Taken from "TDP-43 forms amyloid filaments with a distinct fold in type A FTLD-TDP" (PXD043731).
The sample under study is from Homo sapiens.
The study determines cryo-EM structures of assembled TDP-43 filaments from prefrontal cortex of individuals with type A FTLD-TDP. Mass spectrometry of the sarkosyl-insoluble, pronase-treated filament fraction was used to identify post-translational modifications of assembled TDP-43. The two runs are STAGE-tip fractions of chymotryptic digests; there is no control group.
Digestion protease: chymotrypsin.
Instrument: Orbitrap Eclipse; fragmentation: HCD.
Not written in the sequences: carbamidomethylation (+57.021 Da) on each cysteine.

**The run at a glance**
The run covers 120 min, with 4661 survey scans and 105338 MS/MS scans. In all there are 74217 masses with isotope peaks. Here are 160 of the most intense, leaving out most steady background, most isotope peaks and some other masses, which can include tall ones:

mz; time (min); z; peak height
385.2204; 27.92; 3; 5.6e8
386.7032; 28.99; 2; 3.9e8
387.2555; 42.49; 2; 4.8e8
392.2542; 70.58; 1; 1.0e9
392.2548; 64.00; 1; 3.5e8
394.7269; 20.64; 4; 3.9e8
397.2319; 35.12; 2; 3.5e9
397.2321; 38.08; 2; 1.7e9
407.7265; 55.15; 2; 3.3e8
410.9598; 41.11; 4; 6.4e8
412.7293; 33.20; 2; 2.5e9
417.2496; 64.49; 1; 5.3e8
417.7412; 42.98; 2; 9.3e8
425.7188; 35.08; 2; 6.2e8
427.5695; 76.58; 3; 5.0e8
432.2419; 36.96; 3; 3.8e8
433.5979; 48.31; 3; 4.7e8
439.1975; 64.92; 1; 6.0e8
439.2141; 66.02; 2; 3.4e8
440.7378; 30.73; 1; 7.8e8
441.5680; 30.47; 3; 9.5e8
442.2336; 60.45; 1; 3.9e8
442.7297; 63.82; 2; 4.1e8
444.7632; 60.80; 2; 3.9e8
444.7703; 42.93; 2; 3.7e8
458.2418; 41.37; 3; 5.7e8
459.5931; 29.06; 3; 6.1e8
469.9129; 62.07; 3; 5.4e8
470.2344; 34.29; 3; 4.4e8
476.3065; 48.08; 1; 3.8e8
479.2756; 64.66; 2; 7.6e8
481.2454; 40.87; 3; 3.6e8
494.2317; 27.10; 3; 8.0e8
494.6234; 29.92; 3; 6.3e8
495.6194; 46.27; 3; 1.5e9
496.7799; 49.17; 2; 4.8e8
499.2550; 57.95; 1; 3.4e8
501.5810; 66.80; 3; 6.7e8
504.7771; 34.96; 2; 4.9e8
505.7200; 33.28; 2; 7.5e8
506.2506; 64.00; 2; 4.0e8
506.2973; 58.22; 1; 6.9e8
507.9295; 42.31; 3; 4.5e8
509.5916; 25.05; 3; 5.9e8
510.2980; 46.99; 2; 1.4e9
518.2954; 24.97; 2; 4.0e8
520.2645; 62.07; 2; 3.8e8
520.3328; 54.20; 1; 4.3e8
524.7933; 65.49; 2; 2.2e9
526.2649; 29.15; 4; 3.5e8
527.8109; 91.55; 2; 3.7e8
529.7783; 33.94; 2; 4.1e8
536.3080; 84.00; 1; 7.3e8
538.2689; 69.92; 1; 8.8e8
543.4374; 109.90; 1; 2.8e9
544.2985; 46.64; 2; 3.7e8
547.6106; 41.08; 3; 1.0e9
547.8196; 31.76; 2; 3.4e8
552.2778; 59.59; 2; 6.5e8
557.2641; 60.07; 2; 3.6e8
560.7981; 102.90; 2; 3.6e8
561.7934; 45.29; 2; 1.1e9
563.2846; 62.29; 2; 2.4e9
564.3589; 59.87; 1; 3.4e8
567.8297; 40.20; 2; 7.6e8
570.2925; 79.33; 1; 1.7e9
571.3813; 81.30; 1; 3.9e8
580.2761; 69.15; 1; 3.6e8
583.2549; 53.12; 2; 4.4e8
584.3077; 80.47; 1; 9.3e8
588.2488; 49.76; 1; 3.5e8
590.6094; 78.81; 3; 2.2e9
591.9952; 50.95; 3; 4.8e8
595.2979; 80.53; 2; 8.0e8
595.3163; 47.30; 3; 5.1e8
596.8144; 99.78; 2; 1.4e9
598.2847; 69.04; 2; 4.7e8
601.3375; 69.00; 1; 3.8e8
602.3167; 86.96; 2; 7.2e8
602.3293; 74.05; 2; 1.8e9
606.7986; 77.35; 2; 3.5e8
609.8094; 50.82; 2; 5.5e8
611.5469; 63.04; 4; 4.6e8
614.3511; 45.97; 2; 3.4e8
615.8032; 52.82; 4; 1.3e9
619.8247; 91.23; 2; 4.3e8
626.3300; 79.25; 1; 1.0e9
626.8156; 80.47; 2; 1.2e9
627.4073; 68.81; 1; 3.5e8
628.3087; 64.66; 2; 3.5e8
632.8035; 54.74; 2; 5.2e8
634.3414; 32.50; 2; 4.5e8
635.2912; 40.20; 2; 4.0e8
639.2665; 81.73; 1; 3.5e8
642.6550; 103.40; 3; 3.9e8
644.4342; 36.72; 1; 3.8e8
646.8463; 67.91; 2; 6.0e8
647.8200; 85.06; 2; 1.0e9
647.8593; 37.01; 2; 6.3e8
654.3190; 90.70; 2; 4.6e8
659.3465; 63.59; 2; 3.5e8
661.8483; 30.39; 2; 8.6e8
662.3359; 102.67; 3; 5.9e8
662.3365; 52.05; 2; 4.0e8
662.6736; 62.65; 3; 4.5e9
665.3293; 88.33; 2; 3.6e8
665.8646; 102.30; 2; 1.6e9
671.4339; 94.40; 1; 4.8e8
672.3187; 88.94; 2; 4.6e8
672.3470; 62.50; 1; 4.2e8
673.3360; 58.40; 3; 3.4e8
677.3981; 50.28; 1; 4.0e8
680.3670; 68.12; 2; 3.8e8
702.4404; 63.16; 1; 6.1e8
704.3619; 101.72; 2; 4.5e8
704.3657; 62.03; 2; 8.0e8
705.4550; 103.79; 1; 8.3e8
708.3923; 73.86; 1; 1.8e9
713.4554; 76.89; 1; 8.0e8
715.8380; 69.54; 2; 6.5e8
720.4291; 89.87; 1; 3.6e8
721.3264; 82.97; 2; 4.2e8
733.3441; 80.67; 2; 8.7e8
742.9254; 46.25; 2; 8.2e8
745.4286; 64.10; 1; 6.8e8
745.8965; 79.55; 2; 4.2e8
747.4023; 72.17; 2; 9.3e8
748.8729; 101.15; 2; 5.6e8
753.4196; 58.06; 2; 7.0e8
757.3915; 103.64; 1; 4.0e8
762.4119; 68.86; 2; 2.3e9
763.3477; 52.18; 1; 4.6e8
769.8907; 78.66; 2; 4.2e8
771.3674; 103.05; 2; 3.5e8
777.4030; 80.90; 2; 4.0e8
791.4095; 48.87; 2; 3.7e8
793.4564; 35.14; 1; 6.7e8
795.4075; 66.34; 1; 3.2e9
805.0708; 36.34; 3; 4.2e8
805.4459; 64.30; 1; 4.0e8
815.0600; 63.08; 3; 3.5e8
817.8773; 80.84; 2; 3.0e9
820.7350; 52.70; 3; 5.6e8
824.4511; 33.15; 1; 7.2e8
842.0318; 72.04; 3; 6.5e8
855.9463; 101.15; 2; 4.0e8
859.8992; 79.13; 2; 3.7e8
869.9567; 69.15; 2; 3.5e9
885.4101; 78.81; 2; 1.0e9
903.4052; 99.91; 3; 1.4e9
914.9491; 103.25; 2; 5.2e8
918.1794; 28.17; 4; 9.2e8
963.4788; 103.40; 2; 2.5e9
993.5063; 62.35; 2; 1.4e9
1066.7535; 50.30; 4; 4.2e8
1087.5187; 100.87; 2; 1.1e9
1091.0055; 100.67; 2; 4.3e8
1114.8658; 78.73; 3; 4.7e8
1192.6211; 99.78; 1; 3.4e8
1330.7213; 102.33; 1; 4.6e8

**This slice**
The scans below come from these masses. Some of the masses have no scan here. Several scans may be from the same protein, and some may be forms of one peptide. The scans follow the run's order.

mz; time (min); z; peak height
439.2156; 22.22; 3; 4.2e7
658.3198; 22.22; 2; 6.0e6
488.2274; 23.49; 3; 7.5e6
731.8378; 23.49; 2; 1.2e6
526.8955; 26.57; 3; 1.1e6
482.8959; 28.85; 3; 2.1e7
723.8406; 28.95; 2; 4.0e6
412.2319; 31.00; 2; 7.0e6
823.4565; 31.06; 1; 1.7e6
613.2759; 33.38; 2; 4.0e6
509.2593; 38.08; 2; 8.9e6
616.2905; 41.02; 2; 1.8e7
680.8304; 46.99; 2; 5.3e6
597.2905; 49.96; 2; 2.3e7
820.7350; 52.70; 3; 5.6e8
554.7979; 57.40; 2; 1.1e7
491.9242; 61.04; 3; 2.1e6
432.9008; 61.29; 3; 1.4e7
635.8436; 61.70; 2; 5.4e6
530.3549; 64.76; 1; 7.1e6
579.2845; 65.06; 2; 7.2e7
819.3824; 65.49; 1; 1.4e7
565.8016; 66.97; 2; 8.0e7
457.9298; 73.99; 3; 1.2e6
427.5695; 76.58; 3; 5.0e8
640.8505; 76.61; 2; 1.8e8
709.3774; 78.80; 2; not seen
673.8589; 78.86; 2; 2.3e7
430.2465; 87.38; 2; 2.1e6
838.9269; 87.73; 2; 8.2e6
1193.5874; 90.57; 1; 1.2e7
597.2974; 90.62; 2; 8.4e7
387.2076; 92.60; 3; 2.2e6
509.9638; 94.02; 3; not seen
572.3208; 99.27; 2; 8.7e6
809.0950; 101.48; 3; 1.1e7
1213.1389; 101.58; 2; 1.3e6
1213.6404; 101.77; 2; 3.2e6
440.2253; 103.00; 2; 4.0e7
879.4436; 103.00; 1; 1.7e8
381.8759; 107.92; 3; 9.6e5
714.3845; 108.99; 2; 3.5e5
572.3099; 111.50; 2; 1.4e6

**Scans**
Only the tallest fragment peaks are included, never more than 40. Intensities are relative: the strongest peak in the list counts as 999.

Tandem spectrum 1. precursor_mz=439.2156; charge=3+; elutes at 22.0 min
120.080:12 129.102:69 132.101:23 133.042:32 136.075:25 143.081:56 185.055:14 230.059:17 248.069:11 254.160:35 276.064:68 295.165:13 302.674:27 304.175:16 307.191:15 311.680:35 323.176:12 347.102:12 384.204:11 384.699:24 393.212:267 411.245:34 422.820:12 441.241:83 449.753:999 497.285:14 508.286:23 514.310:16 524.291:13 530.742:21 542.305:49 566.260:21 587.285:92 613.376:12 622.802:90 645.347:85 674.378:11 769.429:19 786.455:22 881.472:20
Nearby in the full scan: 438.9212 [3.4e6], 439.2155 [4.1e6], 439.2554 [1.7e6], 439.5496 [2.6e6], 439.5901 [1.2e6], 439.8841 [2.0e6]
Top hit: AACDPRHGRYL
Estimated confidence: 0.99
Runners-up: none in contention
Protein: Tubulin beta-4B chain (TUBB4B, P68371) (or a close relative)
Assignments:
* 132.101 = y_1
* 133.042 = imm C(cam)
* 136.075 = imm Y
* 143.081 = b_2
* 248.069 = int(CD-CO)
* 254.160 = int(PR)
* 276.064 = int(CD)
* 295.165 = y_2
* 323.176 = y_5++
* 347.102 = int(ACD)
* 441.241 = y_7-NH3++
* 449.753 = y_7++
* 508.286 = y_4
* 587.285 = y_9++
* 622.802 = y_10++
* 645.347 = y_5
* 881.472 = y_7-NH3

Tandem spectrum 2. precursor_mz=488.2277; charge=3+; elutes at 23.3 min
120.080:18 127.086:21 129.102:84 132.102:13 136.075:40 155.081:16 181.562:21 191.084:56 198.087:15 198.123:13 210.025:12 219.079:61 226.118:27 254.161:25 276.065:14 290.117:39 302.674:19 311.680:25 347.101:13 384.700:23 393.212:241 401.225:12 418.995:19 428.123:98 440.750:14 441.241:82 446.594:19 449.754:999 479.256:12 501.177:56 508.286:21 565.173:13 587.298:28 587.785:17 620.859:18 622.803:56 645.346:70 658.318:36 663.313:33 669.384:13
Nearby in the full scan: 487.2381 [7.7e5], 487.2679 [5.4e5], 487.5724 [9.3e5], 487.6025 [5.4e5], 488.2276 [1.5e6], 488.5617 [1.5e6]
Against scan 1, this peptide measures about 147.04 Da heavier. Shared peaks include scan 1's y_1, y_4, y_5, y_7++ and y_10++. Moved by the same mass: that scan's b_2 to 290.117 (b_3 here).
Top hit: M[Oxidation]AACDPRHGRYL
Estimated confidence: 0.99
Runners-up: none in contention
Protein: Tubulin beta-4B chain (TUBB4B, P68371) (or a close relative)
Assignments:
* 132.102 = y_1
* 136.075 = imm Y
* 155.081 = b_2-CH4SO
* 191.084 = a_2
* 219.079 = b_2
* 226.118 = b_3-CH4SO
* 254.161 = int(PR)
* 276.065 = int(CD)
* 290.117 = b_3
* 347.101 = int(ACD)
* 401.225 = y_6++
* 441.241 = y_7-NH3++
* 449.754 = y_7++
* 501.177 = b_5-CH4SO
* 508.286 = y_4
* 565.173 = b_5
* 622.803 = y_10++
* 645.346 = y_5
* 658.318 = y_11++

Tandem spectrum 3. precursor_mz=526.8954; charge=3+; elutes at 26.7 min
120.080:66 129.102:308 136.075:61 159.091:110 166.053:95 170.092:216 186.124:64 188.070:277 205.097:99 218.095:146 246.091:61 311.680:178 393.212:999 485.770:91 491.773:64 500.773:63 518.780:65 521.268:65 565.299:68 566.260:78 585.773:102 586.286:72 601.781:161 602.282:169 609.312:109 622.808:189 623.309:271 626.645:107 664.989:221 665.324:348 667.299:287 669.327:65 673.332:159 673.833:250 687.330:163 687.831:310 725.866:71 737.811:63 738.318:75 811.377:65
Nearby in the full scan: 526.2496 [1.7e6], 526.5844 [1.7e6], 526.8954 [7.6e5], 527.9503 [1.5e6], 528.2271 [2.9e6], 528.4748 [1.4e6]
Top hit: NMMAACDPRHGRY
Estimated confidence: 0.90
Runners-up: none in contention
Protein: Tubulin beta-4B chain (TUBB4B, P68371) (or a close relative)
Assignments:
* 136.075 = imm Y
* 218.095 = a_2
* 246.091 = b_2
* 393.212 = y_6++
* 566.260 = y_9++
* 601.781 = y_10++
* 602.282 = y_10++ isotope
* 667.299 = y_11++

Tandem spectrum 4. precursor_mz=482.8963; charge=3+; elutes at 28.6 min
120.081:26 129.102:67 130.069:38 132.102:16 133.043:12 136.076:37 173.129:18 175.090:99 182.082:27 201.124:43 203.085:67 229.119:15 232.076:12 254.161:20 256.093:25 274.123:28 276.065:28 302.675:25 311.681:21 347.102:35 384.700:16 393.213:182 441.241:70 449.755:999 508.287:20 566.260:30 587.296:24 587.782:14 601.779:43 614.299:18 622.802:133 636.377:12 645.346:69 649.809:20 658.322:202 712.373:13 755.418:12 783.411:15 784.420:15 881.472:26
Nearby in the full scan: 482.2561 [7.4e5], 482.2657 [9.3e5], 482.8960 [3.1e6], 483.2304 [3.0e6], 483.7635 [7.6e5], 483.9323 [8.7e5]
Compared with scan 2, the neutral mass is about 15.99 Da lighter. The peaks in common include that scan's y_1, y_4, y_5, y_7++, y_10++ and y_11++. Shifted by that mass: scan 2's b_2 to 203.085, b_3 to 274.123.
Top hit: MAACDPRHGRYL
Estimated confidence: 0.99
Runners-up: none in contention
Protein: Tubulin beta-4B chain (TUBB4B, P68371) (or a close relative)
Assignments:
* 132.102 = y_1
* 133.043 = imm C(cam)
* 136.076 = imm Y
* 175.090 = a_2
* 203.085 = b_2
* 232.076 = int(AC)
* 254.161 = int(PR)
* 274.123 = b_3
* 276.065 = int(CD)
* 347.102 = int(ACD)
* 441.241 = y_7-NH3++
* 449.755 = y_7++
* 508.287 = y_4
* 622.802 = y_10++
* 645.346 = y_5
* 649.809 = y_11-NH3++
* 658.322 = y_11++
* 784.420 = y_6-NH3
* 881.472 = y_7-NH3

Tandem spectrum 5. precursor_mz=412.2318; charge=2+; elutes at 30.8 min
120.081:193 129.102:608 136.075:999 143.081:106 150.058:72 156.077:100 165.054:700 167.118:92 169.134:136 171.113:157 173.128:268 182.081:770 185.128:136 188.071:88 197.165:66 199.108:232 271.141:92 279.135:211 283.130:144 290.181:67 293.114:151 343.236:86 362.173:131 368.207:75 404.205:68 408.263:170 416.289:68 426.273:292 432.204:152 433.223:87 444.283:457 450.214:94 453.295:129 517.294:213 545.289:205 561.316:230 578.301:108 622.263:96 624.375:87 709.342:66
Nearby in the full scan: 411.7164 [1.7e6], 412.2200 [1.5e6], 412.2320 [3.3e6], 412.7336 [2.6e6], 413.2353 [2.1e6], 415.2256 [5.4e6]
Top hit: KLTTPTY
Estimated confidence: 0.99
Runners-up: none in contention
Protein: Tubulin beta-4B chain (TUBB4B, P68371) (or a close relative)
Assignments:
* 136.075 = imm Y
* 182.081 = y_1
* 283.130 = y_2
* 343.236 = b_3
* 362.173 = y_3-H2O
* 416.289 = a_4
* 426.273 = b_4-H2O
* 444.283 = b_4
* 624.375 = b_6-H2O

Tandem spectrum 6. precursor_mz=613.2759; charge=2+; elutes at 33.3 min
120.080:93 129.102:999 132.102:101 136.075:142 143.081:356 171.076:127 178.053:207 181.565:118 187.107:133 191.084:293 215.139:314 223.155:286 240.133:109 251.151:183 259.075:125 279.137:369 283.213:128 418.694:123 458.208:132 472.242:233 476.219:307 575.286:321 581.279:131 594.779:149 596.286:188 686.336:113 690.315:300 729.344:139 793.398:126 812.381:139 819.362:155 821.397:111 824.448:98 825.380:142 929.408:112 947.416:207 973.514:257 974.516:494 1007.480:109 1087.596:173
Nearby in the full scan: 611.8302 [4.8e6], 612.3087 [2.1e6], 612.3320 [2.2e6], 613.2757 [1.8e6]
Top hit: SMKEVDEQM[Oxidation]L
Estimated confidence: 0.99
Runners-up: none in contention
Protein: Tubulin beta-4B chain (TUBB4B, P68371) (or a close relative)
Assignments:
* 132.102 = y_1
* 191.084 = a_2
* 215.139 = y_2-CH4SO
* 279.137 = y_2
* 458.208 = b_4-H2O
* 472.242 = y_4-CH4SO
* 476.219 = b_4
* 575.286 = b_5
* 581.279 = precursor-CH4SO++
* 686.336 = y_6-CH4SO
* 690.315 = b_6
* 819.362 = b_7
* 929.408 = b_8-H2O
* 947.416 = b_8
* 1007.480 = y_8

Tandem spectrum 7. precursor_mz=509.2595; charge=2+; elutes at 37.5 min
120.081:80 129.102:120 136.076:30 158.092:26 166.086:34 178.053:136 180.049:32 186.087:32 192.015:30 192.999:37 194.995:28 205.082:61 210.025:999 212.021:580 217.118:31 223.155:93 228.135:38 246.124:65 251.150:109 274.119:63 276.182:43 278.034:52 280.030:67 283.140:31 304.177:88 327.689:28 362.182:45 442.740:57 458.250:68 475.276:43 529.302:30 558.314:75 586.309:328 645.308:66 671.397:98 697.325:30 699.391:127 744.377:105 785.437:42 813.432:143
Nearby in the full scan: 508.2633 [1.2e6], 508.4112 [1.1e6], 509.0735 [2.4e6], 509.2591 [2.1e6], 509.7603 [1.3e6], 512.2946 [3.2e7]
Top hit: RFPGQLNAD
Estimated confidence: 0.99
Runners-up: none in contention
Protein: Tubulin beta-4B chain (TUBB4B, P68371) (or a close relative)
Assignments:
* 120.081 = imm F
* 205.082 = y_2
* 276.182 = a_2
* 283.140 = int(PGQ)
* 304.177 = b_2
* 442.740 = b_8++
* 458.250 = b_4
* 558.314 = a_5
* 586.309 = b_5
* 671.397 = a_6
* 699.391 = b_6
* 785.437 = a_7
* 813.432 = b_7

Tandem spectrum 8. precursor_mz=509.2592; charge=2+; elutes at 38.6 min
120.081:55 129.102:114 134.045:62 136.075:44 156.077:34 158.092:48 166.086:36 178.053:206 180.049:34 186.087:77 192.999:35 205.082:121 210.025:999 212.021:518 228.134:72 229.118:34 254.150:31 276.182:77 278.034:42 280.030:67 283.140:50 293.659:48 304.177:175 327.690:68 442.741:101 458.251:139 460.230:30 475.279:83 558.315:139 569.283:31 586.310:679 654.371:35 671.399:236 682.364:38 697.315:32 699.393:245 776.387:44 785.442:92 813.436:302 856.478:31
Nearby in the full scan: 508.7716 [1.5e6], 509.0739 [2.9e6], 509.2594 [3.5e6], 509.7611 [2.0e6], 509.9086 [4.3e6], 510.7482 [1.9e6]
The same precursor as scan 7. Shared peaks include scan 7's b_2, b_4, b_5, b_6, b_7, b_8++ and y_2.
Top hit: RFPGQLNAD
Estimated confidence: 0.99
Runners-up: none in contention
Protein: Tubulin beta-4B chain (TUBB4B, P68371) (or a close relative)
Assignments:
* 120.081 = imm F
* 134.045 = y_1
* 205.082 = y_2
* 276.182 = a_2
* 283.140 = int(PGQ)
* 293.659 = b_5++
* 304.177 = b_2
* 442.741 = b_8++
* 458.251 = b_4
* 558.315 = a_5
* 569.283 = b_5-NH3
* 586.310 = b_5
* 671.399 = a_6
* 682.364 = b_6-NH3
* 697.315 = y_7-NH3
* 699.393 = b_6
* 785.442 = a_7
* 813.436 = b_7

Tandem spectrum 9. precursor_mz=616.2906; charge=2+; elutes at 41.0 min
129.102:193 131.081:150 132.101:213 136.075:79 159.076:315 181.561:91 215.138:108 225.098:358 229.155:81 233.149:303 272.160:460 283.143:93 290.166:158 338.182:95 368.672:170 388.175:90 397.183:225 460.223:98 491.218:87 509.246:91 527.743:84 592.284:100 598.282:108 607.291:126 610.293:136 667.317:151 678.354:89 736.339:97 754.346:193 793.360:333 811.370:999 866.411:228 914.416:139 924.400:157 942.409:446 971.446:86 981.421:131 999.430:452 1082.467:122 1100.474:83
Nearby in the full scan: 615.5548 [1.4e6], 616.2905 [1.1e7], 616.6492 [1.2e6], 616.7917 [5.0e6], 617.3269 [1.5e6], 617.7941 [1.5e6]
Top hit: HSLGGGTGSGMGTL
Estimated confidence: 0.99
Runners-up: none in contention
Protein: Tubulin beta-4B chain (TUBB4B, P68371) (or a close relative)
Assignments:
* 131.081 = int(GT-CO)
* 132.101 = y_1
* 159.076 = int(GT)
* 215.138 = y_2-H2O
* 225.098 = b_2
* 233.149 = y_2
* 272.160 = y_3-H2O
* 338.182 = b_3
* 368.672 = b_9-H2O++
* 397.183 = b_10-H2O++
* 460.223 = y_5-H2O
* 491.218 = b_12-H2O++
* 509.246 = b_6
* 592.284 = b_7-H2O
* 607.291 = precursor-H2O++
* 610.293 = b_7
* 667.317 = b_8
* 736.339 = b_9-H2O
* 754.346 = b_9
* 793.360 = b_10-H2O
* 811.370 = b_10
* 914.416 = a_11
* 924.400 = b_11-H2O
* 942.409 = b_11
* 981.421 = b_12-H2O
* 999.430 = b_12
* 1082.467 = b_13-H2O
* 1100.474 = b_13

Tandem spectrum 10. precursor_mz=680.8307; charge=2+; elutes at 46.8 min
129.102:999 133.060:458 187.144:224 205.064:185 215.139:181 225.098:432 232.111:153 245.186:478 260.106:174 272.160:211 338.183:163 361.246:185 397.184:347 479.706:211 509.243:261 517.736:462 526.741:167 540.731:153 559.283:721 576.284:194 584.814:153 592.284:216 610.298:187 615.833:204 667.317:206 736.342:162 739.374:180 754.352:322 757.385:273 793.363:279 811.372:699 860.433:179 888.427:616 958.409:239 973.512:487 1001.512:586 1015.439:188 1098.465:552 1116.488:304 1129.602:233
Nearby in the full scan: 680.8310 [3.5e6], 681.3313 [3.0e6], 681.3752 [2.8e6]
Against scan 9, this peptide measures about 129.08 Da heavier. Recurring here: scan 9's b_2, b_3, b_6, b_7, b_8, b_9 and b_10.
Top hit: HSLGGGTGSGM[Oxidation]GTLL
Estimated confidence: 0.99
Runners-up: none in contention
Protein: Tubulin beta-4B chain (TUBB4B, P68371) (or a close relative)
Assignments:
* 187.144 = int(TL-CO)
* 205.064 = int(GM[Oxidation])
* 215.139 = int(TL)
* 225.098 = b_2
* 245.186 = y_2
* 272.160 = int(GTL)
* 338.183 = b_3
* 397.184 = b_10-H2O++
* 479.706 = b_11++
* 509.243 = b_6
* 592.284 = b_7-H2O
* 610.298 = b_7
* 667.317 = b_8
* 736.342 = b_9-H2O
* 754.352 = b_9
* 793.363 = b_10-H2O
* 811.372 = b_10
* 958.409 = b_11
* 1015.439 = b_12
* 1098.465 = b_13-H2O
* 1116.488 = b_13

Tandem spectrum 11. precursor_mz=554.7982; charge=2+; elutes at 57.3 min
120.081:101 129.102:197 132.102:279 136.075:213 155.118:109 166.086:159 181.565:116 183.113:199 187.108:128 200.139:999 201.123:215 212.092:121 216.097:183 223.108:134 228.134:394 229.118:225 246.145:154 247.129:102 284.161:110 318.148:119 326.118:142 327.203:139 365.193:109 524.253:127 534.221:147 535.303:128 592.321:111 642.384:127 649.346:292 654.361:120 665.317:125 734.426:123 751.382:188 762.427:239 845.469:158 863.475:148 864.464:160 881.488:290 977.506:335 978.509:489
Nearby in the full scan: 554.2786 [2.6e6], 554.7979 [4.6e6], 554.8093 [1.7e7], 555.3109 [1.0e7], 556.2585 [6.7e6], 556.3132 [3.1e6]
Top hit: KLTTPTYGDL
Estimated confidence: 0.90
Runners-up: none in contention
Protein: Tubulin beta-4B chain (TUBB4B, P68371) (or a close relative)
Assignments:
* 132.102 = y_1
* 136.075 = imm Y
* 229.118 = y_2-H2O
* 247.129 = y_2
* 642.384 = b_6
* 665.317 = y_6
* 977.506 = b_9
Apparently also in the isolation window: NLVQHGITNL, charge 2, m/z 554.81; its peaks: b_2 228.134, y_2 246.145, b_3 327.203, b_5 592.321, b_6 649.346, y_6 654.361, b_7 762.427, b_8 863.475, y_8 881.488

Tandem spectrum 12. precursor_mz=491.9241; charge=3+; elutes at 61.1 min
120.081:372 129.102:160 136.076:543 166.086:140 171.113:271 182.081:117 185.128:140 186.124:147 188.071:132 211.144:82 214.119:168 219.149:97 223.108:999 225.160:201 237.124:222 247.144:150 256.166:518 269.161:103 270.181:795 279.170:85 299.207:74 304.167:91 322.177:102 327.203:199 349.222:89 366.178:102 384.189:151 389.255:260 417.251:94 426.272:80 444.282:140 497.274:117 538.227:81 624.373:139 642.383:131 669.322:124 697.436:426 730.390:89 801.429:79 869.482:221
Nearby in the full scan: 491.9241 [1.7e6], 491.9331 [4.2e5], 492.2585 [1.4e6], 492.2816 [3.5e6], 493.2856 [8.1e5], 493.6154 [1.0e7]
Top hit: KLTTPTYGDLN[Deamidated]HL
Estimated confidence: 0.99
Runners-up: none in contention
Protein: Tubulin beta-4B chain (TUBB4B, P68371) (or a close relative)
Assignments:
* 136.076 = imm Y
* 225.160 = b_2-NH3
* 269.161 = y_2
* 366.178 = y_3-H2O
* 384.189 = y_3
* 426.272 = b_4-H2O
* 444.282 = b_4
* 497.274 = y_4
* 624.373 = b_6-H2O
* 642.383 = b_6
* 669.322 = y_6

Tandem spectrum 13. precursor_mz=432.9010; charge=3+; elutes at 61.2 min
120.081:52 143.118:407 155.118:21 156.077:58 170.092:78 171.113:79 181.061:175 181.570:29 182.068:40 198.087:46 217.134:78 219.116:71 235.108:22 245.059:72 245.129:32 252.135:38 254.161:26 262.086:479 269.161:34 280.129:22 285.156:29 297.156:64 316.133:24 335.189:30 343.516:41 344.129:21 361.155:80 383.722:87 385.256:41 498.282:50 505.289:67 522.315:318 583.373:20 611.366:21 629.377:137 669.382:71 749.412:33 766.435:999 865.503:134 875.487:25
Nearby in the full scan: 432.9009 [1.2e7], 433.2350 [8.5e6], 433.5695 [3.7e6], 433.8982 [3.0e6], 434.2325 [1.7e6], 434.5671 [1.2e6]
Top hit: AVNM[Oxidation]VPFPRLH
Estimated confidence: 0.99
Runners-up: none in contention
Protein: Tubulin beta-4B chain (TUBB4B, P68371) (or a close relative)
Assignments:
* 120.081 = imm F
* 143.118 = a_2
* 156.077 = y_1
* 171.113 = b_2
* 217.134 = int(PF-CO)
* 245.129 = int(PF)
* 254.161 = int(PR)
* 262.086 = int(NM[Oxidation])
* 269.161 = y_2
* 285.156 = b_3
* 361.155 = int(VNM[Oxidation])
* 383.722 = y_6++
* 498.282 = int(PFPR)
* 505.289 = y_4-NH3
* 522.315 = y_4
* 611.366 = int(PFPRL)
* 669.382 = y_5
* 749.412 = y_6-NH3
* 766.435 = y_6
* 865.503 = y_7

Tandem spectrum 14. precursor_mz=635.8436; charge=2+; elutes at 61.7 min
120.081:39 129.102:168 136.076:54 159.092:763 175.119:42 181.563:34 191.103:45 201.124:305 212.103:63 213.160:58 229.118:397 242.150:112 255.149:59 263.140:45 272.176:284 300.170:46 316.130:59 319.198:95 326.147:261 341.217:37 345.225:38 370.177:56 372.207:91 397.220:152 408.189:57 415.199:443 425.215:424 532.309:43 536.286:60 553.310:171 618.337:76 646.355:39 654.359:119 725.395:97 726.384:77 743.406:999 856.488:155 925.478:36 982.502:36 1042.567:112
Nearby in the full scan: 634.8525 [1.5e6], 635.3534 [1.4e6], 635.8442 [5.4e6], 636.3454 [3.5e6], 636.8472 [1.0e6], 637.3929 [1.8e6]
Top hit: VEWIPNNVKTA
Estimated confidence: 0.99
Runners-up: none in contention
Protein: Tubulin beta-4B chain (TUBB4B, P68371) (or a close relative)
Assignments:
* 159.092 = imm W
* 191.103 = y_2
* 201.124 = a_2
* 212.103 = int(PN)
* 229.118 = b_2
* 272.176 = int(WI-CO)
* 300.170 = int(WI)
* 316.130 = int(EW)
* 319.198 = y_3
* 326.147 = int(PNN)
* 372.207 = y_7++
* 415.199 = b_3
* 425.215 = int(PNNV)
* 532.309 = y_5
* 553.310 = int(PNNVK)
* 646.355 = y_6
* 654.359 = int(PNNVKT)
* 725.395 = y_7-H2O
* 726.384 = y_7-NH3
* 743.406 = y_7
* 856.488 = y_8
* 1042.567 = y_9

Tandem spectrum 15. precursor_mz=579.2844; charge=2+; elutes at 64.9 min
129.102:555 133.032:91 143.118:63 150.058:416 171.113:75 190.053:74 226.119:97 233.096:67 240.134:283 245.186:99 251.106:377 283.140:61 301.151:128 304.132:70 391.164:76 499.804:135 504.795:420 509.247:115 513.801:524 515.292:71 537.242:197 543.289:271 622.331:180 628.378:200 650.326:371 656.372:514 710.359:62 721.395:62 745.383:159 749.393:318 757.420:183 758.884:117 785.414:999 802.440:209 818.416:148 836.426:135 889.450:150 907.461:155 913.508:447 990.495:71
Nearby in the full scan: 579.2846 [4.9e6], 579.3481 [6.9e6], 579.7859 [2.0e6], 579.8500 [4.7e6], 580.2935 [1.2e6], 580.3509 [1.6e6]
Top hit: GDLNHLVSATM
Estimated confidence: 0.99
Runners-up: none in contention
Protein: Tubulin beta-4B chain (TUBB4B, P68371) (or a close relative)
Assignments:
* 150.058 = y_1
* 233.096 = y_2-H2O
* 251.106 = y_2
* 304.132 = y_3-H2O
* 391.164 = y_4-H2O
* 509.247 = a_5
* 537.242 = b_5
* 622.331 = a_6
* 650.326 = b_6
* 721.395 = a_7
* 749.393 = b_7
* 818.416 = b_8-H2O
* 836.426 = b_8
* 889.450 = b_9-H2O
* 907.461 = b_9
* 990.495 = b_10-H2O

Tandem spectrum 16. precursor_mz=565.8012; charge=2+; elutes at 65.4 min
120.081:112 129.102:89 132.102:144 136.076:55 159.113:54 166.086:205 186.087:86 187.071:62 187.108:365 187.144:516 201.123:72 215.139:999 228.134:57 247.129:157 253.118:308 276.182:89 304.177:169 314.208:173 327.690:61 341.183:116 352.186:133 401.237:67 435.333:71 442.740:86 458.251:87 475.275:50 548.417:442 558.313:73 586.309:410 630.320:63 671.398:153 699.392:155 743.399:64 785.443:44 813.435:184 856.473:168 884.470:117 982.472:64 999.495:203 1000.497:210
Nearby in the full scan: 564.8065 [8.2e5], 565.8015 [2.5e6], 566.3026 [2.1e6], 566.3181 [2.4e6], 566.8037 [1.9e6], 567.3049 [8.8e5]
Compared with scan 7, the neutral mass is about 113.08 Da heavier. The peaks in common include scan 7's b_2, b_4, b_5, b_6, b_7 and b_8++.
Top hit: RFPGQLNADL
Estimated confidence: 0.99
Runners-up: none in contention
Protein: Tubulin beta-4B chain (TUBB4B, P68371) (or a close relative)
Assignments:
* 120.081 = imm F
* 132.102 = y_1
* 247.129 = y_2
* 276.182 = a_2
* 304.177 = b_2
* 442.740 = b_8++
* 458.251 = b_4
* 558.313 = a_5
* 586.309 = b_5
* 671.398 = a_6
* 699.392 = b_6
* 785.443 = a_7
* 813.435 = b_7
* 856.473 = a_8
* 884.470 = b_8
* 982.472 = b_9-NH3
* 999.495 = b_9
* 1000.497 = b_9 isotope

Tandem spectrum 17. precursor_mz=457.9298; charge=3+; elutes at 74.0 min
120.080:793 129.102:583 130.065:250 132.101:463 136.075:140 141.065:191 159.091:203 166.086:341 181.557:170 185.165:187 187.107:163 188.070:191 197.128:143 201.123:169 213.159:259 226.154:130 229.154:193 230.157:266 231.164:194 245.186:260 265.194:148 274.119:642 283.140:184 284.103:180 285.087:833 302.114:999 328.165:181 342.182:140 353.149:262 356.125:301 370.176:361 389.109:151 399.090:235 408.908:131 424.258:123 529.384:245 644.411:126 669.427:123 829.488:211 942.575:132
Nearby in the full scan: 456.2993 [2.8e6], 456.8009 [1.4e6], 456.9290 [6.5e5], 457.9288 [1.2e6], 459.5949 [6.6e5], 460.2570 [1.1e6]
Top hit: FPGQLNADLRKL
Estimated confidence: 0.90
Runners-up: none in contention
Protein: Tubulin beta-4B chain (TUBB4B, P68371) (or a close relative)
Assignments:
* 120.080 = imm F
* 132.101 = y_1
* 265.194 = y_4++
* 408.908 = y_11+++
* 529.384 = y_4
* 644.411 = y_5
* 829.488 = y_7
* 942.575 = y_8

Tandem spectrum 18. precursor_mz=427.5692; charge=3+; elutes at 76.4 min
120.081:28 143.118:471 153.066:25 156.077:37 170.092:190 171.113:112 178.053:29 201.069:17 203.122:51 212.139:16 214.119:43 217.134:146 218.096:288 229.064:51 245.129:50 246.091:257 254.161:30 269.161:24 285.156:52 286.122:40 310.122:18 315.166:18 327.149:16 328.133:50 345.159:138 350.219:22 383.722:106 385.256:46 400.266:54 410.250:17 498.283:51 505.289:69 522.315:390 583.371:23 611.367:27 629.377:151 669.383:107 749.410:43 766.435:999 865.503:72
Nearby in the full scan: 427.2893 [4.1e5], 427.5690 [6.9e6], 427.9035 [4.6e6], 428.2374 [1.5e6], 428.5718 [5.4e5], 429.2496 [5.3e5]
Against scan 13, the neutral mass is about 16.00 Da lighter. The peaks in common include scan 13's b_3, y_1, y_2, y_4, y_5, y_6, y_6++ and y_7.
Top hit: AVNMVPFPRLH
Estimated confidence: 0.99
Runners-up: none in contention
Protein: Tubulin beta-4B chain (TUBB4B, P68371) (or a close relative)
Assignments:
* 120.081 = imm F
* 143.118 = a_2
* 156.077 = y_1
* 171.113 = b_2
* 214.119 = int(VN)
* 217.134 = int(PF-CO)
* 218.096 = int(NM-CO)
* 245.129 = int(PF)
* 246.091 = int(NM)
* 254.161 = int(PR)
* 269.161 = y_2
* 285.156 = b_3
* 345.159 = int(VNM)
* 383.722 = y_6++
* 498.283 = int(PFPR)
* 505.289 = y_4-NH3
* 522.315 = y_4
* 611.367 = int(PFPRL)
* 669.383 = y_5
* 749.410 = y_6-NH3
* 766.435 = y_6
* 865.503 = y_7

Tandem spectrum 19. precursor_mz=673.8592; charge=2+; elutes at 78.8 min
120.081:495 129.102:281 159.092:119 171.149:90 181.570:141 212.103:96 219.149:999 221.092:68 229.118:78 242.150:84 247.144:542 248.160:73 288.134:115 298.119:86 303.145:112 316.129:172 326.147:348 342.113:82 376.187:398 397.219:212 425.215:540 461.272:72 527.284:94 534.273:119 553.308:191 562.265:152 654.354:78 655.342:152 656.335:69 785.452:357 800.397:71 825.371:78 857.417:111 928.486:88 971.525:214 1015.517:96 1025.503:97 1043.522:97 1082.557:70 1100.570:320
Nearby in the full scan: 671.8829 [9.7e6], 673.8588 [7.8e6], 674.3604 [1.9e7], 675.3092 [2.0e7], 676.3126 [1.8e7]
Top hit: FVEWIPNNVKT
Estimated confidence: 0.99
Runners-up: none in contention
Protein: Tubulin beta-4B chain (TUBB4B, P68371) (or a close relative)
Assignments:
* 120.081 = imm F
* 159.092 = imm W
* 212.103 = int(PN)
* 219.149 = a_2
* 229.118 = int(VE)
* 247.144 = b_2
* 248.160 = y_2
* 288.134 = int(EW-CO)
* 298.119 = int(EW-H2O)
* 316.129 = int(EW)
* 326.147 = int(PNN)
* 376.187 = b_3
* 425.215 = int(PNNV)
* 461.272 = y_4
* 534.273 = a_4
* 553.308 = int(PNNVK)
* 562.265 = b_4
* 654.354 = y_6-H2O
* 655.342 = y_6-NH3
* 785.452 = y_7
* 971.525 = y_8
* 1082.557 = y_9-H2O
* 1100.570 = y_9

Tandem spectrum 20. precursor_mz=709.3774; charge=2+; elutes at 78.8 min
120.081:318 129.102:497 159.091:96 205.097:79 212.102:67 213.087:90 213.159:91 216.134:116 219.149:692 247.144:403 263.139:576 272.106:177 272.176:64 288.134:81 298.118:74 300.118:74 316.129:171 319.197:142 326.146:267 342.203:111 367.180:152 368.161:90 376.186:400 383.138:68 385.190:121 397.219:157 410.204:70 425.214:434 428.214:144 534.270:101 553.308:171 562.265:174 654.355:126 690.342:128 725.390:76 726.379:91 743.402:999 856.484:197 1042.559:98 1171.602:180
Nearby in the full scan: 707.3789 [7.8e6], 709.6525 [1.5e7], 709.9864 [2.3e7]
Against scan 19, the neutral mass is about 71.04 Da heavier. Shared peaks include that scan's b_2, b_3 and b_4. Moved by the same mass: scan 19's y_2 to 319.197 (y_3 here), y_7 to 856.484 (y_8 here), y_8 to 1042.559 (y_9 here), y_9 to 1171.602 (y_10 here).
Top hit: FVEWIPNNVKTA
Estimated confidence: 0.90
Runners-up: none in contention
Protein: Tubulin beta-4B chain (TUBB4B, P68371) (or a close relative)
Assignments:
* 120.081 = imm F
* 159.091 = imm W
* 212.102 = int(PN)
* 219.149 = a_2
* 247.144 = b_2
* 288.134 = int(EW-CO)
* 298.118 = int(EW-H2O)
* 316.129 = int(EW)
* 319.197 = y_3
* 326.146 = int(PNN)
* 376.186 = b_3
* 397.219 = int(WIP)
* 425.214 = int(PNNV)
* 534.270 = a_4
* 553.308 = int(PNNVK)
* 562.265 = b_4
* 654.355 = int(PNNVKT)
* 725.390 = y_7-H2O
* 726.379 = y_7-NH3
* 743.402 = y_7
* 856.484 = y_8
* 1042.559 = y_9
* 1171.602 = y_10

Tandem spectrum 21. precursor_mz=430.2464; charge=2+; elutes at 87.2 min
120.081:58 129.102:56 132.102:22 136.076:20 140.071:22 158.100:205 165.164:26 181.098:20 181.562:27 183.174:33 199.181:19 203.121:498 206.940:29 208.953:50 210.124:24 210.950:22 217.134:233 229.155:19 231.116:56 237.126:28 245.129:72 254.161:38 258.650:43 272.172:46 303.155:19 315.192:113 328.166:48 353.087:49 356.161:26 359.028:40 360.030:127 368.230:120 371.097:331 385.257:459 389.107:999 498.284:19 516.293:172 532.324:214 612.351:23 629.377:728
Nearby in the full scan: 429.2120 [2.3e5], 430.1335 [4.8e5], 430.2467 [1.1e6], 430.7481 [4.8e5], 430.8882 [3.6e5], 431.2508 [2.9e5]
Top hit: MVPFPRL
Estimated confidence: 0.98
Runners-up: none in contention
Protein: Tubulin beta-4B chain (TUBB4B, P68371) (or a close relative)
Assignments:
* 120.081 = imm F
* 132.102 = y_1
* 203.121 = a_2
* 217.134 = int(PF-CO)
* 231.116 = b_2
* 245.129 = int(PF)
* 254.161 = int(PR)
* 315.192 = y_5++
* 328.166 = b_3
* 368.230 = y_3-NH3
* 385.257 = y_3
* 498.284 = int(PFPR)
* 532.324 = y_4
* 612.351 = y_5-NH3
* 629.377 = y_5

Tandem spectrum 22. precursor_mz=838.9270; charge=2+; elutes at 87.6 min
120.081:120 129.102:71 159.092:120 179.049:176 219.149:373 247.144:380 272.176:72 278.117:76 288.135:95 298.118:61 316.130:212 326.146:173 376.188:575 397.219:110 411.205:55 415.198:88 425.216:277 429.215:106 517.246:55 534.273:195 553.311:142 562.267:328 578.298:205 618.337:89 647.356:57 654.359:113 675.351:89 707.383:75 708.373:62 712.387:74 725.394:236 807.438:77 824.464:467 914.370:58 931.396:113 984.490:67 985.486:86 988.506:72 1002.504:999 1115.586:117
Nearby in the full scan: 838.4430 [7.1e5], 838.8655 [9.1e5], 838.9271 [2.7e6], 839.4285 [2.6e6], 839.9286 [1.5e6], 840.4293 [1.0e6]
Against scan 20, this peptide measures about 259.10 Da heavier. Shared peaks include that scan's b_2, b_3 and b_4. Shifted by that mass: scan 20's y_3 to 578.298 (y_5 here), y_7 to 1002.504 (y_9 here), y_8 to 1115.586 (y_10 here).
Top hit: FVEWIPNNVKTAVC
Estimated confidence: 0.99
Runners-up: none in contention
Protein: Tubulin beta-4B chain (TUBB4B, P68371) (or a close relative)
Assignments:
* 120.081 = imm F
* 159.092 = imm W
* 179.049 = y_1
* 219.149 = a_2
* 247.144 = b_2
* 278.117 = y_2
* 288.135 = int(EW-CO)
* 298.118 = int(EW-H2O)
* 316.130 = int(EW)
* 326.146 = int(PNN)
* 376.188 = b_3
* 411.205 = int(EWI-H2O)
* 415.198 = int(VEW)
* 425.216 = int(PNNV)
* 429.215 = int(EWI)
* 534.273 = a_4
* 553.311 = int(PNNVK)
* 562.267 = b_4
* 578.298 = y_5
* 647.356 = a_5
* 654.359 = int(PNNVKT)
* 675.351 = b_5
* 984.490 = y_9-H2O
* 985.486 = y_9-NH3
* 1002.504 = y_9
* 1115.586 = y_10

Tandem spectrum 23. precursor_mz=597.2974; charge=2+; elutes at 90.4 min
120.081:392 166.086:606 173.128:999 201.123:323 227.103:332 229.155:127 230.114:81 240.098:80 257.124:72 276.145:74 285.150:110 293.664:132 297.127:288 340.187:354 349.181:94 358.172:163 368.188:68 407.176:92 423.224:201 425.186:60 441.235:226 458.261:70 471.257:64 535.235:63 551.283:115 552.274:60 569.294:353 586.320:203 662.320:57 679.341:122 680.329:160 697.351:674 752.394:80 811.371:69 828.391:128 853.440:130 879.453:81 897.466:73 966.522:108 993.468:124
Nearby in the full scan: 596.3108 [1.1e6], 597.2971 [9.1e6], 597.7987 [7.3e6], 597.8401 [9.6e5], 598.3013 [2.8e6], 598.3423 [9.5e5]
Top hit: TVPELTQQMF
Estimated confidence: 0.90
Runners-up: none in contention
Protein: Tubulin beta-4B chain (TUBB4B, P68371) (or a close relative)
Assignments:
* 120.081 = imm F
* 166.086 = y_1
* 173.128 = a_2
* 201.123 = b_2
* 297.127 = y_2
* 340.187 = int(PEL)
* 358.172 = int(TQQ)
* 407.176 = y_3-H2O
* 425.186 = y_3
* 441.235 = int(PELT)
* 471.257 = int(LTQQ)
* 535.235 = y_4-H2O
* 569.294 = int(PELTQ)
* 697.351 = int(PELTQQ)
* 879.453 = b_8-H2O
* 897.466 = b_8
* 993.468 = y_8

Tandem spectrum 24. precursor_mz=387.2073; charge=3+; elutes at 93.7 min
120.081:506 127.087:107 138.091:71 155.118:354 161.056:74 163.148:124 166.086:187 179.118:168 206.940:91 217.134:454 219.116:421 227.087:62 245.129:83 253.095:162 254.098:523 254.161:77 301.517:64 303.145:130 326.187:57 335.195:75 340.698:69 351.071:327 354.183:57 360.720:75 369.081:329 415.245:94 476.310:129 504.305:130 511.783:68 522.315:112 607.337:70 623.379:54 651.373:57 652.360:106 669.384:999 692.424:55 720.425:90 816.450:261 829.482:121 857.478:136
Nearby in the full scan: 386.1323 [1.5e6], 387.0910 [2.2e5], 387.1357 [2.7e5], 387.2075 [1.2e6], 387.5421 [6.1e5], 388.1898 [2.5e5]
Top hit: M[Oxidation]VPFPRLHF
Estimated confidence: 0.80
Runners-up: MVP[Oxidation]FPRLHF, probability 0.15
The site of the modification is ambiguous.
Protein: Tubulin beta-4B chain (TUBB4B, P68371) (or a close relative)
Assignments, assuming the first:
* 120.081 = imm F
* 166.086 = y_1
* 219.116 = a_2
* 303.145 = y_2
* 335.195 = y_5++
* 504.305 = int(PRLH)
* 652.360 = y_5-NH3
* 669.384 = y_5
* 816.450 = y_6
* 857.478 = b_7

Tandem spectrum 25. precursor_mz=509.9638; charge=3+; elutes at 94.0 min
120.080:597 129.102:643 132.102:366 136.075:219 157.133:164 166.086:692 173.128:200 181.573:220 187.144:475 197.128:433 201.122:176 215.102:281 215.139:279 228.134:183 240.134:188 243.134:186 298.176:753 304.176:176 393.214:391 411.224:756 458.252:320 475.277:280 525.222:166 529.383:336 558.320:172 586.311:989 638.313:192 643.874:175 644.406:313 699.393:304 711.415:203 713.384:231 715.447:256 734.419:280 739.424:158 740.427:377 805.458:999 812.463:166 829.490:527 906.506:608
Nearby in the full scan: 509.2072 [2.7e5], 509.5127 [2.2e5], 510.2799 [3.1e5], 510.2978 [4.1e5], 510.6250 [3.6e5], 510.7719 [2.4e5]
Compared with scan 17, the neutral mass is about 156.10 Da heavier. Shared peaks include that scan's y_1, y_4, y_5 and y_7.
Top hit: RFPGQLNADLRKL
Estimated confidence: 0.99
Runners-up: none in contention
Protein: Tubulin beta-4B chain (TUBB4B, P68371) (or a close relative)
Assignments:
* 120.080 = imm F
* 132.102 = y_1
* 304.176 = b_2
* 458.252 = b_4
* 529.383 = y_4
* 586.311 = b_5
* 644.406 = y_5
* 699.393 = b_6
* 715.447 = y_6
* 812.463 = y_7-NH3
* 829.490 = y_7

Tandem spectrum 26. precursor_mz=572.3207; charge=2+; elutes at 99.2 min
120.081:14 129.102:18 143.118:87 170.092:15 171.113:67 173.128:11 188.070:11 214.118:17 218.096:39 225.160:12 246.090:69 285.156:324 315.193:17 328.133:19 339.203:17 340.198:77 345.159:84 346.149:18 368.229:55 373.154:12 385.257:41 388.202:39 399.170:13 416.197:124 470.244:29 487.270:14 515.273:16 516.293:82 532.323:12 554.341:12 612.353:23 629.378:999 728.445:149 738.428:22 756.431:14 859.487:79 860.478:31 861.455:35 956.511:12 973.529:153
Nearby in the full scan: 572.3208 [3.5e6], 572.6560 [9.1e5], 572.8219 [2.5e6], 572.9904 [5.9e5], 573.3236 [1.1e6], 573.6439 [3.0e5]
Compared with scan 18, the neutral mass is about 137.06 Da lighter. Shared peaks include scan 18's b_2 and b_3. Moved by the same mass, divided by the ion's charge: scan 18's y_4 to 385.257 (y_3 here), y_5 to 532.323 (y_4 here), y_6 to 629.378 (y_5 here), y_6++ to 315.193 (y_5++ here), y_7 to 728.445 (y_6 here).
Top hit: AVNMVPFPRL
Estimated confidence: 0.99
Runners-up: none in contention
Protein: Tubulin beta-4B chain (TUBB4B, P68371) (or a close relative)
Assignments:
* 120.081 = imm F
* 143.118 = a_2
* 171.113 = b_2
* 214.118 = int(VN)
* 218.096 = int(NM-CO)
* 246.090 = int(NM)
* 285.156 = b_3
* 315.193 = y_5++
* 345.159 = int(VNM)
* 368.229 = y_3-NH3
* 385.257 = y_3
* 388.202 = a_4
* 399.170 = b_4-NH3
* 416.197 = b_4
* 487.270 = y_8++
* 532.323 = y_4
* 612.353 = y_5-NH3
* 629.378 = y_5
* 728.445 = y_6
* 859.487 = y_7
* 956.511 = y_8-NH3
* 973.529 = y_8

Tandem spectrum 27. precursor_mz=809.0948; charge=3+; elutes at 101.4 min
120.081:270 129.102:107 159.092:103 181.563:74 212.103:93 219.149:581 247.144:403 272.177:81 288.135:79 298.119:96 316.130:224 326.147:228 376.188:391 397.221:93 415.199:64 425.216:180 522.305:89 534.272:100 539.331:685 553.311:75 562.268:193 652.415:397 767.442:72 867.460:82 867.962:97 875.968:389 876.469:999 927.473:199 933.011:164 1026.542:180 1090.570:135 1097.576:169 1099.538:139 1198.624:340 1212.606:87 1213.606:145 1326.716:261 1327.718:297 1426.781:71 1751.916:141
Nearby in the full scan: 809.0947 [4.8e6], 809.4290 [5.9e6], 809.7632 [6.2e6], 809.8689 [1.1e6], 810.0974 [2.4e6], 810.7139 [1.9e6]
Against scan 22, this peptide measures about 748.42 Da heavier. Recurring here: that scan's b_2, b_3 and b_4. Moved by the same mass: scan 22's y_1 to 927.473 (y_8 here), y_2 to 1026.542 (y_9 here), y_5 to 1326.716 (y_12 here).
Top hit: FVEWIPNNVKTAVCDIPPRGL
Estimated confidence: 0.99
Runners-up: none in contention
Protein: Tubulin beta-4B chain (TUBB4B, P68371) (or a close relative)
Assignments:
* 120.081 = imm F
* 159.092 = imm W
* 212.103 = int(PN)
* 219.149 = a_2
* 247.144 = b_2
* 288.135 = int(EW-CO)
* 298.119 = int(EW-H2O)
* 316.130 = int(EW)
* 326.147 = int(PNN)
* 376.188 = b_3
* 397.221 = int(WIP)
* 415.199 = int(VEW)
* 425.216 = int(PNNV)
* 522.305 = y_5-NH3
* 534.272 = a_4
* 539.331 = y_5
* 553.311 = int(PNNVK)
* 562.268 = b_4
* 652.415 = y_6
* 767.442 = y_7
* 867.460 = y_16-NH3++
* 867.962 = y_16-NH3++ isotope
* 875.968 = y_16++
* 927.473 = y_8
* 1026.542 = y_9
* 1097.576 = y_10
* 1198.624 = y_11
* 1326.716 = y_12
* 1327.718 = y_12 isotope

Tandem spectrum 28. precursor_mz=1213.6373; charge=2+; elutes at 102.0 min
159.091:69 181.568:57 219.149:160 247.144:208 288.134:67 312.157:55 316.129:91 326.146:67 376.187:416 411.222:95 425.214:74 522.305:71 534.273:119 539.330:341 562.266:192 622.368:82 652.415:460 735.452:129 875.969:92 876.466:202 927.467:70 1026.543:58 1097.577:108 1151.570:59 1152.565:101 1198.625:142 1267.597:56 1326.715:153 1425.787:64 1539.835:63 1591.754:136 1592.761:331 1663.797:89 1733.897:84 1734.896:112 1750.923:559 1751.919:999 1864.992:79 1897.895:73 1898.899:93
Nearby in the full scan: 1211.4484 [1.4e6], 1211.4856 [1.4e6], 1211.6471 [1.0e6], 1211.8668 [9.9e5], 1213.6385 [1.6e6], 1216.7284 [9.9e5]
Top hit: FVEWIPNNVKTAVCDIPPRGL selected as M+1
Estimated confidence: 0.70
Runners-up: FVEWIPN[Deamidated]NVKTAVCDIPPRGL, probability 0.25
Deamidation and a 13C precursor both add about 1 Da.
Protein: Tubulin beta-4B chain (TUBB4B, P68371) (or a close relative)
Assignments, assuming the first:
* 159.091 = imm W
* 219.149 = a_2
* 247.144 = b_2
* 288.134 = int(EW-CO)
* 316.129 = int(EW)
* 326.146 = int(PNN)
* 376.187 = b_3
* 425.214 = int(PNNV)
* 522.305 = y_5-NH3
* 534.273 = a_4
* 539.330 = y_5
* 562.266 = b_4
* 652.415 = y_6
* 875.969 = y_16++
* 876.466 = y_16++ isotope
* 927.467 = y_8
* 1026.543 = y_9
* 1097.577 = y_10
* 1198.625 = y_11
* 1326.715 = y_12
* 1425.787 = y_13
* 1539.835 = y_14
* 1733.897 = y_16-NH3
* 1734.896 = y_16-NH3 isotope
* 1750.923 = y_16
* 1751.919 = y_16 isotope

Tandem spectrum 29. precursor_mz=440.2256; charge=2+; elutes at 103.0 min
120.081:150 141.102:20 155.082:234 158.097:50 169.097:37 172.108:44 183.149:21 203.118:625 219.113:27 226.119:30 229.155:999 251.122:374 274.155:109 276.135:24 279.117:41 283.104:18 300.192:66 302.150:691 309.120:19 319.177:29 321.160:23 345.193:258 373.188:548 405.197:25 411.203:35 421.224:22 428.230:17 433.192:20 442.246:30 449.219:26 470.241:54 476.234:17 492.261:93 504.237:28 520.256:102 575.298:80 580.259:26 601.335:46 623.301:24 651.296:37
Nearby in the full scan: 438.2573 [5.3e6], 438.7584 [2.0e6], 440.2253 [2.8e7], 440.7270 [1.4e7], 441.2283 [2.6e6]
Top hit: FMPGFAPL
Estimated confidence: 0.90
Runners-up: none in contention
Protein: Tubulin beta-4B chain (TUBB4B, P68371) (or a close relative)
Assignments:
* 120.081 = imm F
* 229.155 = y_2
* 251.122 = a_2
* 276.135 = int(GFA)
* 279.117 = b_2
* 300.192 = y_3
* 302.150 = int(PGF)
* 373.188 = int(PGFA)
* 405.197 = a_4
* 433.192 = b_4
* 470.241 = int(PGFAP)
* 580.259 = b_5
* 601.335 = y_6
* 623.301 = a_6
* 651.296 = b_6

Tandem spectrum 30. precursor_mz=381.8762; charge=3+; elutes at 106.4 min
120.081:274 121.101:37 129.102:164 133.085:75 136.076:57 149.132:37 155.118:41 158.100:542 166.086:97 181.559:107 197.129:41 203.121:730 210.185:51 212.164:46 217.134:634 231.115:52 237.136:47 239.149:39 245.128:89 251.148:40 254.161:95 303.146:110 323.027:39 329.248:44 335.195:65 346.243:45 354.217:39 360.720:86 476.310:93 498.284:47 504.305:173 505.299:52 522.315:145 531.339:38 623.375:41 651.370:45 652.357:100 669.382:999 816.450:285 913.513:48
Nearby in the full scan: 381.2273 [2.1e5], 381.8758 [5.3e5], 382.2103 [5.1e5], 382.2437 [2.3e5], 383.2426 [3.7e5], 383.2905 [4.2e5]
Relative to scan 21, the neutral mass is about 284.13 Da heavier. Recurring here: scan 21's b_2. Shifted by that mass: scan 21's y_3 to 669.382 (y_5 here), y_4 to 816.450 (y_6 here), y_5 to 913.513 (y_7 here).
Top hit: MVPFPRLHF
Estimated confidence: 0.99
Runners-up: none in contention
Protein: Tubulin beta-4B chain (TUBB4B, P68371) (or a close relative)
Assignments:
* 120.081 = imm F
* 166.086 = y_1
* 197.129 = int(VP)
* 203.121 = a_2
* 217.134 = int(PF-CO)
* 231.115 = b_2
* 245.128 = int(PF)
* 251.148 = int(LH)
* 254.161 = int(PR)
* 303.146 = y_2
* 335.195 = y_5++
* 498.284 = y_8-NH3++
* 504.305 = int(PRLH)
* 652.357 = y_5-NH3
* 669.382 = y_5
* 816.450 = y_6
* 913.513 = y_7

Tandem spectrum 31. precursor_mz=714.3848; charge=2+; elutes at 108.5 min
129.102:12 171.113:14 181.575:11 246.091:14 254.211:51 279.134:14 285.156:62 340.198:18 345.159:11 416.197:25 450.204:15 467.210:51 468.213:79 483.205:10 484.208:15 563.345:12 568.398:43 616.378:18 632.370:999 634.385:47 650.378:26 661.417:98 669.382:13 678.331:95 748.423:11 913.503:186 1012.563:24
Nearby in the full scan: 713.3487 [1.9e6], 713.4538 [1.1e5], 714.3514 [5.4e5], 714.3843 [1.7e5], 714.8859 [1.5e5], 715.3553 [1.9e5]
Relative to scan 18, the neutral mass is about 147.07 Da heavier. The peaks in common include scan 18's b_2 and b_3. Moved by the same mass: that scan's y_4 to 669.382 (y_5 here), y_6 to 913.503 (y_7 here), y_7 to 1012.563 (y_8 here).
Top hit: AVNMVPFPRLHF
Estimated confidence: 0.90
Runners-up: none in contention
Protein: Tubulin beta-4B chain (TUBB4B, P68371) (or a close relative)
Assignments:
* 171.113 = b_2
* 285.156 = b_3
* 416.197 = b_4
* 669.382 = y_5
* 913.503 = y_7
* 1012.563 = y_8

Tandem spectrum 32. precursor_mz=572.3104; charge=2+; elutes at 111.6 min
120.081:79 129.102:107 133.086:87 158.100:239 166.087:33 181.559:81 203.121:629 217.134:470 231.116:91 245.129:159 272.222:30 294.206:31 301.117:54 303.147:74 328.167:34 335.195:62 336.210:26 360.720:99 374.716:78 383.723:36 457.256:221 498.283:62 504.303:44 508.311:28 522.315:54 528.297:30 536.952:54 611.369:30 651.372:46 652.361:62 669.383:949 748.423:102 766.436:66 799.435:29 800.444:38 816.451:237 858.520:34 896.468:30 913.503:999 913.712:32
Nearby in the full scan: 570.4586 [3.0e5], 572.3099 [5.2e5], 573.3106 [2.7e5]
The same neutral mass as scan 30, at another charge, but 5 min later. Shared peaks include that scan's b_2, y_1, y_2, y_5, y_5++, y_6 and y_7.
Top hit: MVPFPRLHF
Estimated confidence: 0.99
Runners-up: none in contention
Protein: Tubulin beta-4B chain (TUBB4B, P68371) (or a close relative)
Assignments:
* 120.081 = imm F
* 166.087 = y_1
* 203.121 = a_2
* 217.134 = int(PF-CO)
* 231.116 = b_2
* 245.129 = int(PF)
* 303.147 = y_2
* 328.167 = b_3
* 335.195 = y_5++
* 457.256 = y_7++
* 498.283 = int(PFPR)
* 504.303 = int(PRLH)
* 611.369 = int(PFPRL)
* 652.361 = y_5-NH3
* 669.383 = y_5
* 748.423 = int(PFPRLH)
* 816.451 = y_6
* 913.503 = y_7

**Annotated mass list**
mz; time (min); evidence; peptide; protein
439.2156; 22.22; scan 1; AACDPRHGRYL; TUBB4B (or a close relative)
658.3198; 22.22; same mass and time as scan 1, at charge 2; AACDPRHGRYL; TUBB4B (or a close relative)
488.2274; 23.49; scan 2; M[Oxidation]AACDPRHGRYL; TUBB4B (or a close relative)
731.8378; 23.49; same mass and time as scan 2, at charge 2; M[Oxidation]AACDPRHGRYL; TUBB4B (or a close relative)
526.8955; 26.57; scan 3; NMMAACDPRHGRY; TUBB4B (or a close relative)
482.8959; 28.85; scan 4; MAACDPRHGRYL; TUBB4B (or a close relative)
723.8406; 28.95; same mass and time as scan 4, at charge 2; MAACDPRHGRYL; TUBB4B (or a close relative)
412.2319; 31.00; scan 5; KLTTPTY; TUBB4B (or a close relative)
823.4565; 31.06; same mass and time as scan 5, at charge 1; KLTTPTY; TUBB4B (or a close relative)
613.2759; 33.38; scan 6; SMKEVDEQM[Oxidation]L; TUBB4B (or a close relative)
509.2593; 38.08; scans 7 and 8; RFPGQLNAD; TUBB4B (or a close relative)
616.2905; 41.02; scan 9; HSLGGGTGSGMGTL; TUBB4B (or a close relative)
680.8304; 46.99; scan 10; HSLGGGTGSGM[Oxidation]GTLL; TUBB4B (or a close relative)
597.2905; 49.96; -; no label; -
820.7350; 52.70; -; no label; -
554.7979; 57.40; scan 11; KLTTPTYGDL; TUBB4B (or a close relative)
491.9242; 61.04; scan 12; KLTTPTYGDLN[Deamidated]HL; TUBB4B (or a close relative)
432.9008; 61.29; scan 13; AVNM[Oxidation]VPFPRLH; TUBB4B (or a close relative)
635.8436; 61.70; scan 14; VEWIPNNVKTA; TUBB4B (or a close relative)
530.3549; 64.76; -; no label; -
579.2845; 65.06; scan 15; GDLNHLVSATM; TUBB4B (or a close relative)
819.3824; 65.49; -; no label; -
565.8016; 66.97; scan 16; RFPGQLNADL; TUBB4B (or a close relative)
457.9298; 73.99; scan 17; FPGQLNADLRKL; TUBB4B (or a close relative)
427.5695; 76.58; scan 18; AVNMVPFPRLH; TUBB4B (or a close relative)
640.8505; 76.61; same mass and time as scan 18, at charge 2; AVNMVPFPRLH; TUBB4B (or a close relative)
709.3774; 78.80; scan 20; FVEWIPNNVKTA; TUBB4B (or a close relative)
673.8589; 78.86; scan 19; FVEWIPNNVKT; TUBB4B (or a close relative)
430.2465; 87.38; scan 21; MVPFPRL; TUBB4B (or a close relative)
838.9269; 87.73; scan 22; FVEWIPNNVKTAVC; TUBB4B (or a close relative)
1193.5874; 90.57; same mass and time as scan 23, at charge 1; TVPELTQQMF; TUBB4B (or a close relative)
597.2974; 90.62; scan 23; TVPELTQQMF; TUBB4B (or a close relative)
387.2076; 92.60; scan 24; M[Oxidation]VPFPRLHF (site uncertain); TUBB4B (or a close relative)
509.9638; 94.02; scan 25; RFPGQLNADLRKL; TUBB4B (or a close relative)
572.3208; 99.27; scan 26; AVNMVPFPRL; TUBB4B (or a close relative)
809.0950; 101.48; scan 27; FVEWIPNNVKTAVCDIPPRGL; TUBB4B (or a close relative)
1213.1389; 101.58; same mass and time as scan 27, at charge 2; FVEWIPNNVKTAVCDIPPRGL; TUBB4B (or a close relative)
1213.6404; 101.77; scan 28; FVEWIPNNVKTAVCDIPPRGL selected as M+1 (uncertain); TUBB4B (or a close relative)
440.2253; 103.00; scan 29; FMPGFAPL; TUBB4B (or a close relative)
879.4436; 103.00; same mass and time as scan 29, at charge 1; FMPGFAPL; TUBB4B (or a close relative)
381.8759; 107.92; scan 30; MVPFPRLHF; TUBB4B (or a close relative)
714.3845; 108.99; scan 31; AVNMVPFPRLHF; TUBB4B (or a close relative)
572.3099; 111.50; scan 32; MVPFPRLHF; TUBB4B (or a close relative)

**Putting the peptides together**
- Scans 1, 2, 3, 4, 5, 6, 7, 8, 9, 10, 11, 12, 13, 14, 15, 16, 17, 18, 19, 20, 21, 22, 23, 24, 25, 26, 27, 28, 29, 30, 31 and 32: 26 peptides of Tubulin beta-4B chain (TUBB4B, P68371). These scans cover residues 137-151, 216-233, 241-273, 285-294, 298-311, 322-331 and 341-361 of its 445 residues. Each could also come from a close relative.